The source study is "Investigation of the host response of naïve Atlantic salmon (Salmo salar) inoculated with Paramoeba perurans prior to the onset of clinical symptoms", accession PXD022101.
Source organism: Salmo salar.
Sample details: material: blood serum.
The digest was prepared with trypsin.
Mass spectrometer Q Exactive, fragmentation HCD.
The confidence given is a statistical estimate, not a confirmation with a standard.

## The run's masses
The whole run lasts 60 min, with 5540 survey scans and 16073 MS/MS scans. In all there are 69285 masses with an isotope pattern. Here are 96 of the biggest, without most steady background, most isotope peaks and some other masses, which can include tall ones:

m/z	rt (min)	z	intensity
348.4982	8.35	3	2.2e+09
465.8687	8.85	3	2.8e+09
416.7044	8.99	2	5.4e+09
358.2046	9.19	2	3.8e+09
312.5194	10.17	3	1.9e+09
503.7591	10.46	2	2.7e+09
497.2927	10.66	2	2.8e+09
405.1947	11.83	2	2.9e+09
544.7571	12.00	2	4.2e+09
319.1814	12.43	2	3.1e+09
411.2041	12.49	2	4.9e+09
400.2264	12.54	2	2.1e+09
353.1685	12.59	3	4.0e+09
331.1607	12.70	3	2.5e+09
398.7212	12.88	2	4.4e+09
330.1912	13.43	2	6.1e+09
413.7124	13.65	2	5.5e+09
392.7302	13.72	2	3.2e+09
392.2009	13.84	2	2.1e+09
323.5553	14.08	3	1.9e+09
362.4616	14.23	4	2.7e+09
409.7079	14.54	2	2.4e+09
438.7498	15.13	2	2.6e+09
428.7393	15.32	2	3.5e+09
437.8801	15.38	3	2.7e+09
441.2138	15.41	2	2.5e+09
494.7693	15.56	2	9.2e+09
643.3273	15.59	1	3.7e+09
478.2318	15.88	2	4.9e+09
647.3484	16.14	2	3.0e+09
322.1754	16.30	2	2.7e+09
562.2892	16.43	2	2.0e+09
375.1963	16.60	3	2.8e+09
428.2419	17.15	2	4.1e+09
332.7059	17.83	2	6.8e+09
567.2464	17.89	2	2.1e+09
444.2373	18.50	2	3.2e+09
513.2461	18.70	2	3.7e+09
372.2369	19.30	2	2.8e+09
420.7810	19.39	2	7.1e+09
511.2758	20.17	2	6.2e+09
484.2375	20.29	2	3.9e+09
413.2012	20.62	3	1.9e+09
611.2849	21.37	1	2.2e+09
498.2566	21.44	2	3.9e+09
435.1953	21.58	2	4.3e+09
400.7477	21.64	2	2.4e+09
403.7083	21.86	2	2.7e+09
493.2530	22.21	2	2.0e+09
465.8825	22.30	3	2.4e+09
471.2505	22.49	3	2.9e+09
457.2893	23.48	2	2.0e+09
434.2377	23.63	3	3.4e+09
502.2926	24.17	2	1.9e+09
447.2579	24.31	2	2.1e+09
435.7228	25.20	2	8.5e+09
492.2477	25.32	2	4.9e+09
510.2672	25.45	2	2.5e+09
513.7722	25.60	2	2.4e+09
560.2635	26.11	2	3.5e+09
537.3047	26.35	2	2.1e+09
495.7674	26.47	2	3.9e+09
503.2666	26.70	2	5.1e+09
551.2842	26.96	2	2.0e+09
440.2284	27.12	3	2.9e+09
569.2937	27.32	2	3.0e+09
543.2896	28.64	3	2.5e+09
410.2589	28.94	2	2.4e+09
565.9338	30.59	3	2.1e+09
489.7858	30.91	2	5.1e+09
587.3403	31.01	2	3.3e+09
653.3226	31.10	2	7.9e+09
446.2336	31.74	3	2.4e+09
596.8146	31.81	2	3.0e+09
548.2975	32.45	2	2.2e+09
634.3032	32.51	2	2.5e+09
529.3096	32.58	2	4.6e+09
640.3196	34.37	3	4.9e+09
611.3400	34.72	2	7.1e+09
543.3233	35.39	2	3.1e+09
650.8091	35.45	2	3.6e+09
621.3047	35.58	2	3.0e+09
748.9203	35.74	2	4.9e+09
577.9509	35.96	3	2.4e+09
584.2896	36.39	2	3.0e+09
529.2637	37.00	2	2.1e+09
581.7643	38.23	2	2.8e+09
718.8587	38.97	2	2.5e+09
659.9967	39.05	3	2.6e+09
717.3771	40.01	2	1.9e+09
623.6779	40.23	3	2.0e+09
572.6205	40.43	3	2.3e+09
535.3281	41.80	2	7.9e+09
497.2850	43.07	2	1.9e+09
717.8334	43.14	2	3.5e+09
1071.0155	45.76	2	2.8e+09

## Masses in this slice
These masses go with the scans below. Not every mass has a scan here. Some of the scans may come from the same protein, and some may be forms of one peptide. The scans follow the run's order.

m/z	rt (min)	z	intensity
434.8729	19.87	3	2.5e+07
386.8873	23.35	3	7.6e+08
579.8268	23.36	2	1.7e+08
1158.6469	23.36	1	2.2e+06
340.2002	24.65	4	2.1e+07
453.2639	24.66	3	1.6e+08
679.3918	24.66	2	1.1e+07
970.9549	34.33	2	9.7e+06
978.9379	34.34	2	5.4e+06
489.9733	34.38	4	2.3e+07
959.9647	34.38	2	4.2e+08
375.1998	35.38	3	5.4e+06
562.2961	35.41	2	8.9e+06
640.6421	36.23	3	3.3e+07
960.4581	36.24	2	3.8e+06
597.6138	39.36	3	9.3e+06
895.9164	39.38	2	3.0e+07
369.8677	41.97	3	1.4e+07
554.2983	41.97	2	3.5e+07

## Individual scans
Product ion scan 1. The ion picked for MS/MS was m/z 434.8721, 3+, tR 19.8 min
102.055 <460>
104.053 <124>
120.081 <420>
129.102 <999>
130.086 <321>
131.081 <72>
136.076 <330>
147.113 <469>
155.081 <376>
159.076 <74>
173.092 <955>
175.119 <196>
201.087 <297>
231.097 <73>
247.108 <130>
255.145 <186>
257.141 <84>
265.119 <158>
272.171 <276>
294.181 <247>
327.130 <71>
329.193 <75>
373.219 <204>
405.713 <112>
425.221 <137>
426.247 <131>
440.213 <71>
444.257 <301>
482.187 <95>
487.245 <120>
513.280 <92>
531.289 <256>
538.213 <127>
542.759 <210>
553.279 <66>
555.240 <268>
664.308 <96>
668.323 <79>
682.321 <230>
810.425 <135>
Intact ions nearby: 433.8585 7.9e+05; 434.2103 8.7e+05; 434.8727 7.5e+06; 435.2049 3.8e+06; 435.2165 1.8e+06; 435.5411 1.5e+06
Leading candidate: AEEYKEQMFK - 0.99
From: Apolipoprotein A-I isoform X1 (LOC100136573, A0A1S3NQ06)
Ions assigned: 147.113 is y1, 294.181 is y2, 425.221 is y3, 553.279 is y4, 682.321 is y5, 810.425 is y6, 405.713 is y6²⁺, 487.245 is y7²⁺, 201.087 is b2, 129.102 is y1-H2O, 130.086 is y1-NH3, 664.308 is y5-H2O, 542.759 is y8-H2O²⁺, 173.092 is a2, 102.055 is E immonium, 104.053 is M immonium, 120.081 is F immonium, 136.076 is Y immonium

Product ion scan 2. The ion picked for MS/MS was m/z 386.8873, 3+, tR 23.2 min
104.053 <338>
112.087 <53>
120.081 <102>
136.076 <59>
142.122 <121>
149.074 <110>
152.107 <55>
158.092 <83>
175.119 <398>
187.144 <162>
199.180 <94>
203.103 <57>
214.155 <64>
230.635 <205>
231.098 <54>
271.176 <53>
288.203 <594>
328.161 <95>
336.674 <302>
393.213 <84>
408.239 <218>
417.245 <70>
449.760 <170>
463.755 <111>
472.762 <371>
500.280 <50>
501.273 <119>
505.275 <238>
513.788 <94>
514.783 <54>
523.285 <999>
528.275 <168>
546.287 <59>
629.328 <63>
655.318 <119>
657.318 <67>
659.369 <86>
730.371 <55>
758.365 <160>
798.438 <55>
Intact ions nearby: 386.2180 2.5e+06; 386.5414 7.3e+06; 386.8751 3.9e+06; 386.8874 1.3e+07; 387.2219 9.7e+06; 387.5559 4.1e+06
Leading candidate: LTERLEELR - 0.99
From: Apolipoprotein A-I isoform X1 (LOC100136573, A0A1S3NQ06)
Ions assigned: 175.119 is y1, 288.203 is y2, 417.245 is y3, 546.287 is y4, 659.369 is y5, 408.239 is y6²⁺, 472.762 is y7²⁺, 523.285 is y8²⁺, 500.280 is b4, 158.092 is y1-NH3, 271.176 is y2-NH3, 528.275 is y4-H2O, 798.438 is y6-NH3, 463.755 is y7-H2O²⁺, 187.144 is a2, 203.103 is int. TE-CO, 231.098 is int. TE, 112.087 is R-NH3 immonium

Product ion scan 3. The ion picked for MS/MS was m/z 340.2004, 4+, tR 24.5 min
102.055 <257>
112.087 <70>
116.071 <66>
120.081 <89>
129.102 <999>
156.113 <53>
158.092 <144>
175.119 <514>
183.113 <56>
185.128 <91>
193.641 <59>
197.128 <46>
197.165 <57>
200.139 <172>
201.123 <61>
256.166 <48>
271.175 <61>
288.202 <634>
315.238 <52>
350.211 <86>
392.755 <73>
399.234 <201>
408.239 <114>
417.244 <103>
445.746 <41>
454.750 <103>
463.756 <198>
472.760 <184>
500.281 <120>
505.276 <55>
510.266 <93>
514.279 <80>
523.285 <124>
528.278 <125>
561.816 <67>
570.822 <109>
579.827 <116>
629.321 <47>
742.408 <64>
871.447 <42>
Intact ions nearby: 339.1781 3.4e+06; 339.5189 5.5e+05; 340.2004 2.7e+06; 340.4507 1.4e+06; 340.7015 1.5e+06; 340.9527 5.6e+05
Relative to scan 2, this peptide measures about 199.13 Da heavier. Recurring here: that scan's y1, y2, y3, y6²⁺, y7²⁺ and y8²⁺.
Leading candidate: AKLTERLEELR - 0.99
From: Apolipoprotein A-I isoform X1 (LOC100136573, A0A1S3NQ06)
Ions assigned: 175.119 is y1, 288.202 is y2, 417.244 is y3, 408.239 is y6²⁺, 472.760 is y7²⁺, 523.285 is y8²⁺, 579.827 is y9²⁺, 200.139 is b2, 350.211 is b6²⁺, 158.092 is y1-NH3, 271.175 is y2-NH3, 399.234 is y3-H2O, 528.278 is y4-H2O, 463.756 is y7-H2O²⁺, 514.279 is y8-H2O²⁺, 570.822 is y9-H2O²⁺, 183.113 is b2-NH3, 500.281 is int. LTER, 102.055 is E immonium, 112.087 is R-NH3 immonium

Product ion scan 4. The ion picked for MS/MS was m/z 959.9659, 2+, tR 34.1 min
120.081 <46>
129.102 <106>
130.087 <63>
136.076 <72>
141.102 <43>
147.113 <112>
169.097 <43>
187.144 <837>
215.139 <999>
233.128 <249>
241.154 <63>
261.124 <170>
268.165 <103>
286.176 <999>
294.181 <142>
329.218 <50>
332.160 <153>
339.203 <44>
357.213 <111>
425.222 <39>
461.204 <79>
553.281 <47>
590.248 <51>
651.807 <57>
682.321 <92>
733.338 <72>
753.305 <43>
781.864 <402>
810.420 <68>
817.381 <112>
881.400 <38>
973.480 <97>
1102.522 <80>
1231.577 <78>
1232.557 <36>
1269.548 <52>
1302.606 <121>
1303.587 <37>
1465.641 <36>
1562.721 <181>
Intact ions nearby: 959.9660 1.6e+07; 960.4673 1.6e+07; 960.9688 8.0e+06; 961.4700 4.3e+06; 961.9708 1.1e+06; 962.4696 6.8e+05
Compared with scan 1, this peptide measures about 616.32 Da heavier. The peaks in common include scan 1's y1, y2, y3, y4, y5 and y6.
Leading candidate: TLAAPYAEEYKEQMFK - 0.99
From: Apolipoprotein A-I isoform X1 (LOC100136573, A0A1S3NQ06)
Ions assigned: 147.113 is y1, 294.181 is y2, 425.222 is y3, 553.281 is y4, 682.321 is y5, 810.420 is y6, 973.480 is y7, 1102.522 is y8, 1231.577 is y9, 1302.606 is y10, 651.807 is y10²⁺, 733.338 is y11²⁺, 1562.721 is y12, 781.864 is y12²⁺, 817.381 is y13²⁺, 215.139 is b2, 286.176 is b3, 357.213 is b4, 129.102 is y1-H2O, 130.087 is y1-NH3, 268.165 is b3-H2O, 339.203 is b4-H2O, 187.144 is a2, 329.218 is a4, 141.102 is int. AP-CO, 169.097 is int. AP, 233.128 is int. PY-CO, 261.124 is int. PY, 332.160 is int. APY, 461.204 is int. PYAE, 590.248 is int. PYAEE, 753.305 is int. PYAEEY, 120.081 is F immonium, 136.076 is Y immonium

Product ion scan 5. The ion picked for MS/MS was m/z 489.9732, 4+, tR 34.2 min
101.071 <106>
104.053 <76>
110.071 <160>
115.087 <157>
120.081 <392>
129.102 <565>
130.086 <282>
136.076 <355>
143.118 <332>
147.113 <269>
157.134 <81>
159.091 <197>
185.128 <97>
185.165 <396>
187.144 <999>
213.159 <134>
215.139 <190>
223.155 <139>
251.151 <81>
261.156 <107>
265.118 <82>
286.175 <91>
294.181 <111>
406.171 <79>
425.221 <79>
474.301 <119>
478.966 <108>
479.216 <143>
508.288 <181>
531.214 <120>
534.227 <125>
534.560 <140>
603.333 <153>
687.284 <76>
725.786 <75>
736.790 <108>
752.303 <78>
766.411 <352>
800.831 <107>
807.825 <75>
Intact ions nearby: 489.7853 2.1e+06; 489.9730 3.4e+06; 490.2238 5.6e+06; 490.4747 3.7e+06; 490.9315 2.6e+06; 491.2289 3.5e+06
Leading candidate: TLAAPYAEEYKEQMFK with a calcium ion in place of two protons (+37.947 Da) (unlocalised) - 0.40; or anything else - 0.60
From: Apolipoprotein A-I isoform X1 (LOC100136573, A0A1S3NQ06), if the peptide is right
Ions assigned: 147.113 is y1, 294.181 is y2, 425.221 is y3, 752.303 is y11²⁺, 800.831 is y12²⁺, 534.227 is y12³⁺, 215.139 is b2, 286.175 is b3, 129.102 is y1-H2O, 130.086 is y1-NH3, 187.144 is a2, 157.134 is int. LA-CO, 185.128 is int. LA, 101.071 is Q immonium, 104.053 is M immonium, 120.081 is F immonium, 136.076 is Y immonium, 534.560 is y12³⁺ 13C

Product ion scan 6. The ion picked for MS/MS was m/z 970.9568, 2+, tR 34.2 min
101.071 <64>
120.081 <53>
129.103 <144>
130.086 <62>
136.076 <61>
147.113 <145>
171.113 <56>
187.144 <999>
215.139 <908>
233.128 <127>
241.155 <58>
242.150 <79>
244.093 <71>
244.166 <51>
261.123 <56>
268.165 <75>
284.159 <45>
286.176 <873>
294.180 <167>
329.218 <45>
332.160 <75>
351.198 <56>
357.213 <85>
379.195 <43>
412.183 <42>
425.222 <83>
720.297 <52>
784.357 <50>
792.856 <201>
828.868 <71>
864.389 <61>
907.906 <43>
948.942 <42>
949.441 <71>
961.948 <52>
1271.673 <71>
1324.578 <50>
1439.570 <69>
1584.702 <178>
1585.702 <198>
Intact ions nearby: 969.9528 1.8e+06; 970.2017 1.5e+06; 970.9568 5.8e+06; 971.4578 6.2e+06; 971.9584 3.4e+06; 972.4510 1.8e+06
Leading candidate: TLAAPYAEEYKEQMFK plus a sodium ion in place of a proton (+21.982 Da), site not determined - 0.40; or anything else - 0.60
From: Apolipoprotein A-I isoform X1 (LOC100136573, A0A1S3NQ06), if the peptide is right
Ions assigned: 147.113 is y1, 294.180 is y2, 425.222 is y3, 1324.578 is y10, 1584.702 is y12, 792.856 is y12²⁺, 215.139 is b2, 286.176 is b3, 357.213 is b4, 129.103 is y1-H2O, 130.086 is y1-NH3, 268.165 is b3-H2O, 187.144 is a2, 329.218 is a4, 961.948 is precursor-H2O²⁺, 233.128 is int. PY-CO, 261.123 is int. PY, 332.160 is int. APY, 101.071 is Q immonium, 120.081 is F immonium, 136.076 is Y immonium, 1585.702 is y12 13C

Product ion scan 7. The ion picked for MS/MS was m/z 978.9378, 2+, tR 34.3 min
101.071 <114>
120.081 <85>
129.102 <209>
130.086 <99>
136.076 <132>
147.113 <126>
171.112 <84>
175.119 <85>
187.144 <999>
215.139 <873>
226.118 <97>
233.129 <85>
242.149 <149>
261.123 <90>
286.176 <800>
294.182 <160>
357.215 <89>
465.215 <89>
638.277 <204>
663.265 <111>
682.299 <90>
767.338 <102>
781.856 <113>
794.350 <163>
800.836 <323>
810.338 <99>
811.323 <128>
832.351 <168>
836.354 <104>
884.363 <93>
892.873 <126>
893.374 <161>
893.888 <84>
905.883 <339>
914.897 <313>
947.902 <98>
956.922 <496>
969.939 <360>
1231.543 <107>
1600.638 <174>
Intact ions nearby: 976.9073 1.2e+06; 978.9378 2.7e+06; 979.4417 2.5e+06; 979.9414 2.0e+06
Leading candidate: TLAAPYAEEYKEQMFK, carrying a calcium ion in place of two protons (+37.947 Da) at an undetermined site - 0.40; or anything else - 0.60
From: Apolipoprotein A-I isoform X1 (LOC100136573, A0A1S3NQ06), if the peptide is right
Ions assigned: 147.113 is y1, 294.182 is y2, 800.836 is y12²⁺, 836.354 is y13²⁺, 215.139 is b2, 286.176 is b3, 357.215 is b4, 638.277 is b11²⁺, 832.351 is b14²⁺, 905.883 is b15²⁺, 129.102 is y1-H2O, 130.086 is y1-NH3, 187.144 is a2, 969.939 is precursor-H2O²⁺, 233.129 is int. PY-CO, 261.123 is int. PY, 101.071 is Q immonium, 120.081 is F immonium, 136.076 is Y immonium

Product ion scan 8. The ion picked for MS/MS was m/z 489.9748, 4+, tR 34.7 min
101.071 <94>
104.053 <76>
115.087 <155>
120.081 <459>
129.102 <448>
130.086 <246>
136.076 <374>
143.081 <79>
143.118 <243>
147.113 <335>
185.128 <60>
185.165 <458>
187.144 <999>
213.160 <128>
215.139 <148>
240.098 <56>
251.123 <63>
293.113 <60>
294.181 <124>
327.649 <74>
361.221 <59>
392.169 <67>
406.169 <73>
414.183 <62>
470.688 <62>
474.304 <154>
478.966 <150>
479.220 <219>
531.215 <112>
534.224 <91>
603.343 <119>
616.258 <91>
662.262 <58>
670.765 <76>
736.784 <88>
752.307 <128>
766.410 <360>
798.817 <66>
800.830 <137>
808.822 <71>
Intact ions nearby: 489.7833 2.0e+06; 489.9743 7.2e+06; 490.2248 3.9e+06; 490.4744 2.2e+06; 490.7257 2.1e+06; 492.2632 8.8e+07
Leading candidate: TLAAPYAEEYKEQMFK with a potassium ion in place of a proton (+37.956 Da); the site is not settled - 0.40; or anything else - 0.60
From: Apolipoprotein A-I isoform X1 (LOC100136573, A0A1S3NQ06), if the peptide is right
Ions assigned: 147.113 is y1, 294.181 is y2, 752.307 is y11²⁺, 800.830 is y12²⁺, 534.224 is y12³⁺, 215.139 is b2, 129.102 is y1-H2O, 130.086 is y1-NH3, 662.262 is y10-NH3²⁺, 187.144 is a2, 115.087 is int. AA-CO, 143.081 is int. AA, 185.128 is int. LA, 293.113 is int. EY, 101.071 is Q immonium, 104.053 is M immonium, 120.081 is F immonium, 136.076 is Y immonium

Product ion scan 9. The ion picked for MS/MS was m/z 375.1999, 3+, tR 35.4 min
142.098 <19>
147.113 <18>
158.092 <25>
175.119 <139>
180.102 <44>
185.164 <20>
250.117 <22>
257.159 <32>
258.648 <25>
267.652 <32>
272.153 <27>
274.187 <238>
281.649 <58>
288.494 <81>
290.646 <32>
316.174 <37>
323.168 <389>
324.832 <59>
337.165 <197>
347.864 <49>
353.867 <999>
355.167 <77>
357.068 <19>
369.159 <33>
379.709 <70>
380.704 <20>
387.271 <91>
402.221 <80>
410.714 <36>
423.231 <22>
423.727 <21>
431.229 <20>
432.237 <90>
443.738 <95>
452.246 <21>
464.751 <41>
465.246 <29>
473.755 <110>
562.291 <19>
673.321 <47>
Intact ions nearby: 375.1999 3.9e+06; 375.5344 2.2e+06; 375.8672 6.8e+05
Leading candidate: LM[+15.9949]PIVEIVR plus a calcium ion in place of two protons (+37.947 Da), site not determined - 0.90
From: Apolipoprotein A-I isoform X1 (LOC100136573, A0A1S3NQ06)
Ions assigned: 175.119 is y1, 274.187 is y2, 387.271 is y3, 432.237 is y7²⁺, 288.494 is y7³⁺, 158.092 is y1-NH3, 257.159 is y2-NH3, 423.231 is y7-H2O²⁺, 423.727 is y7-NH3²⁺, 673.321 is b6-CH4SO, 353.867 is precursor-CH4SO³⁺

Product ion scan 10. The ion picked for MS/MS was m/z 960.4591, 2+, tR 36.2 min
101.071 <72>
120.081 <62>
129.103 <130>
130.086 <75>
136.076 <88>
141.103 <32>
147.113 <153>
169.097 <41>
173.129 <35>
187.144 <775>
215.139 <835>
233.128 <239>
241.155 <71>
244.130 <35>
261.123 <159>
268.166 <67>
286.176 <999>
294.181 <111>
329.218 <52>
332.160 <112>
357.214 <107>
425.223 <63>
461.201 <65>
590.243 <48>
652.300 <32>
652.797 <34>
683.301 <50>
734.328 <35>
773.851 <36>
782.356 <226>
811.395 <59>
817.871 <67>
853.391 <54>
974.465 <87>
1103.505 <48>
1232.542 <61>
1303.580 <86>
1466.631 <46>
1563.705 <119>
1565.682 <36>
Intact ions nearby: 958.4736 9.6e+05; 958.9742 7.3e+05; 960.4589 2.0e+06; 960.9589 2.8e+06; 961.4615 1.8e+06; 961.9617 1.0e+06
Compared with scan 4, the neutral mass is about 0.99 Da heavier. Recurring here: scan 4's b2, b3, b4, y1, y2 and y3. Moved by the same mass: scan 4's y5 to 683.301, y6 to 811.395, y7 to 974.465, y8 to 1103.505, y9 to 1232.542.
Leading candidate: TLAAPYAEEYKEQ[+0.9840]MFK - 0.98
From: Apolipoprotein A-I isoform X1 (LOC100136573, A0A1S3NQ06)
Ions assigned: 147.113 is y1, 294.181 is y2, 425.223 is y3, 683.301 is y5, 811.395 is y6, 974.465 is y7, 1103.505 is y8, 1232.542 is y9, 1303.580 is y10, 652.300 is y10²⁺, 1466.631 is y11, 1563.705 is y12, 782.356 is y12²⁺, 817.871 is y13²⁺, 853.391 is y14²⁺, 215.139 is b2, 286.176 is b3, 357.214 is b4, 129.103 is y1-H2O, 130.086 is y1-NH3, 773.851 is y12-NH3²⁺, 268.166 is b3-H2O, 187.144 is a2, 329.218 is a4, 141.103 is int. AP-CO, 169.097 is int. AP, 233.128 is int. PY-CO, 261.123 is int. PY, 332.160 is int. APY, 461.201 is int. PYAE, 590.243 is int. PYAEE, 120.081 is F immonium, 136.076 is Y immonium, 652.797 is y10²⁺ 13C

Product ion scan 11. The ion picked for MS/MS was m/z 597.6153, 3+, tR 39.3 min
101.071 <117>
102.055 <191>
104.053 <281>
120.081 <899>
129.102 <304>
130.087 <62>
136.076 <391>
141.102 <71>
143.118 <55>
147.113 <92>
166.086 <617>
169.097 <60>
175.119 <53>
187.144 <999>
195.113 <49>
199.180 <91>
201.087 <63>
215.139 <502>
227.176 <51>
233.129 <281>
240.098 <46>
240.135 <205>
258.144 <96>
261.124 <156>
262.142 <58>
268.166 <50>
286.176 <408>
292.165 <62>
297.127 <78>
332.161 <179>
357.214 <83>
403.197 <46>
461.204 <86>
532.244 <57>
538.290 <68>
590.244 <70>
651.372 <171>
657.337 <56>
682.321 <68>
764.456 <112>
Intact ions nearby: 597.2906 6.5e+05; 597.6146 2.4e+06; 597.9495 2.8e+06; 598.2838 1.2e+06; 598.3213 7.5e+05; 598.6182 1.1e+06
Compared with scan 4, the neutral mass is about 128.09 Da lighter. Shared peaks include that scan's b2, b3 and b4. Shifted by that mass: scan 4's y2 to 166.086 (y1 here), y3 to 297.127 (y2 here), y6 to 682.321 (y5 here).
Leading candidate: TLAAPYAEEYKEQMF - 0.90
From: Apolipoprotein A-I isoform X1 (LOC100136573, A0A1S3NQ06)
Ions assigned: 166.086 is y1, 297.127 is y2, 682.321 is y5, 215.139 is b2, 286.176 is b3, 357.214 is b4, 268.166 is b3-H2O, 187.144 is a2, 141.102 is int. AP-CO, 169.097 is int. AP, 201.087 is int. AE, 233.129 is int. PY-CO, 240.135 is int. AAP, 258.144 is int. KE, 261.124 is int. PY, 292.165 is int. YK, 332.161 is int. APY, 403.197 is int. AAPY, 461.204 is int. PYAE, 590.244 is int. PYAEE, 101.071 is Q immonium, 102.055 is E immonium, 104.053 is M immonium, 120.081 is F immonium, 136.076 is Y immonium

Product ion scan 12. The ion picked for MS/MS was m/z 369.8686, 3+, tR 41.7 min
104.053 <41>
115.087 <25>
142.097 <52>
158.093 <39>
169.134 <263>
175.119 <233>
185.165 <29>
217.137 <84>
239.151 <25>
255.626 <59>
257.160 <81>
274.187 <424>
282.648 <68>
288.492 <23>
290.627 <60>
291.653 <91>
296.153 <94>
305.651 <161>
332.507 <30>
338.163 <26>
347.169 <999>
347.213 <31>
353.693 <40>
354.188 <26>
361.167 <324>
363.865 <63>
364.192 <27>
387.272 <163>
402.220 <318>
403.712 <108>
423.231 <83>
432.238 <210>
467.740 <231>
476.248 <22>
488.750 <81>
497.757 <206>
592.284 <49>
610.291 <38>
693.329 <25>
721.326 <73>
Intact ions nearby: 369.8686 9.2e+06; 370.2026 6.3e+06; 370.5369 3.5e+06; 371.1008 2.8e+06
Relative to scan 9, the neutral mass is about 15.99 Da lighter. Shared peaks include that scan's y1, y2, y3, y7²⁺ and y7³⁺.
Leading candidate: LMPIVEIVR with a calcium ion in place of two protons (+37.947 Da); the site is not settled - 0.90
From: Apolipoprotein A-I isoform X1 (LOC100136573, A0A1S3NQ06)
Ions assigned: 175.119 is y1, 274.187 is y2, 387.272 is y3, 432.238 is y7²⁺, 288.492 is y7³⁺, 497.757 is y8²⁺, 721.326 is b6, 158.093 is y1-NH3, 257.160 is y2-NH3, 423.231 is y7-H2O²⁺, 488.750 is y8-H2O²⁺, 217.137 is a2, 693.329 is a6, 363.865 is precursor-H2O³⁺, 364.192 is precursor-NH3³⁺, 104.053 is M immonium

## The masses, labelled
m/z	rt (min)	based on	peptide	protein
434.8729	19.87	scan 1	AEEYKEQMFK	Apolipoprotein A-I isoform X1 (A0A1S3NQ06)
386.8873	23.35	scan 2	LTERLEELR	Apolipoprotein A-I isoform X1 (A0A1S3NQ06)
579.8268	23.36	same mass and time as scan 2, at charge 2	LTERLEELR	Apolipoprotein A-I isoform X1 (A0A1S3NQ06)
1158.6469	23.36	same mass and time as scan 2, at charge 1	LTERLEELR	Apolipoprotein A-I isoform X1 (A0A1S3NQ06)
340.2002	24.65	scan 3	AKLTERLEELR	Apolipoprotein A-I isoform X1 (A0A1S3NQ06)
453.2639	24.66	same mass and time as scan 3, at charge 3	AKLTERLEELR	Apolipoprotein A-I isoform X1 (A0A1S3NQ06)
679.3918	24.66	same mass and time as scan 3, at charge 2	AKLTERLEELR	Apolipoprotein A-I isoform X1 (A0A1S3NQ06)
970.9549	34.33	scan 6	TLAAPYAEEYKEQMFK + a sodium ion in place of a proton (+21.982 Da) (site open) (only a guess)	Apolipoprotein A-I isoform X1 (A0A1S3NQ06), if the peptide is right
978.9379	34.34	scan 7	TLAAPYAEEYKEQMFK + a calcium ion in place of two protons (+37.947 Da) (site open) (only a guess)	Apolipoprotein A-I isoform X1 (A0A1S3NQ06), if the peptide is right
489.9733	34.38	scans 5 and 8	TLAAPYAEEYKEQMFK plus a calcium ion in place of two protons (+37.947 Da), site not determined (only a guess)	Apolipoprotein A-I isoform X1 (A0A1S3NQ06), if the peptide is right
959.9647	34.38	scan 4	TLAAPYAEEYKEQMFK	Apolipoprotein A-I isoform X1 (A0A1S3NQ06)
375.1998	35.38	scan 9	LM[+15.9949]PIVEIVR plus a calcium ion in place of two protons (+37.947 Da), site not determined	Apolipoprotein A-I isoform X1 (A0A1S3NQ06)
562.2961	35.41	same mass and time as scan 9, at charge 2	LM[+15.9949]PIVEIVR and a calcium ion in place of two protons (+37.947 Da), position not fixed by the fragments	Apolipoprotein A-I isoform X1 (A0A1S3NQ06)
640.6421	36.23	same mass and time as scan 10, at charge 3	TLAAPYAEEYKEQ[+0.9840]MFK	Apolipoprotein A-I isoform X1 (A0A1S3NQ06)
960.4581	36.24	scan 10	TLAAPYAEEYKEQ[+0.9840]MFK	Apolipoprotein A-I isoform X1 (A0A1S3NQ06)
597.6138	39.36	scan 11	TLAAPYAEEYKEQMF	Apolipoprotein A-I isoform X1 (A0A1S3NQ06)
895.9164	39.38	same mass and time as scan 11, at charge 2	TLAAPYAEEYKEQMF	Apolipoprotein A-I isoform X1 (A0A1S3NQ06)
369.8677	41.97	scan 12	LMPIVEIVR plus a calcium ion in place of two protons (+37.947 Da), site not determined	Apolipoprotein A-I isoform X1 (A0A1S3NQ06)
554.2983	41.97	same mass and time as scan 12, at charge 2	LMPIVEIVR and a calcium ion in place of two protons (+37.947 Da), position not fixed by the fragments	Apolipoprotein A-I isoform X1 (A0A1S3NQ06)

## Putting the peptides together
- Scans 1, 2, 3, 4, 9, 10, 11 and 12: 6 peptides of Apolipoprotein A-I isoform X1 (LOC100136573, A0A1S3NQ06). These scans cover residues 183-218 of its 262 residues. Scans 5, 6, 7 and 8 may belong here too.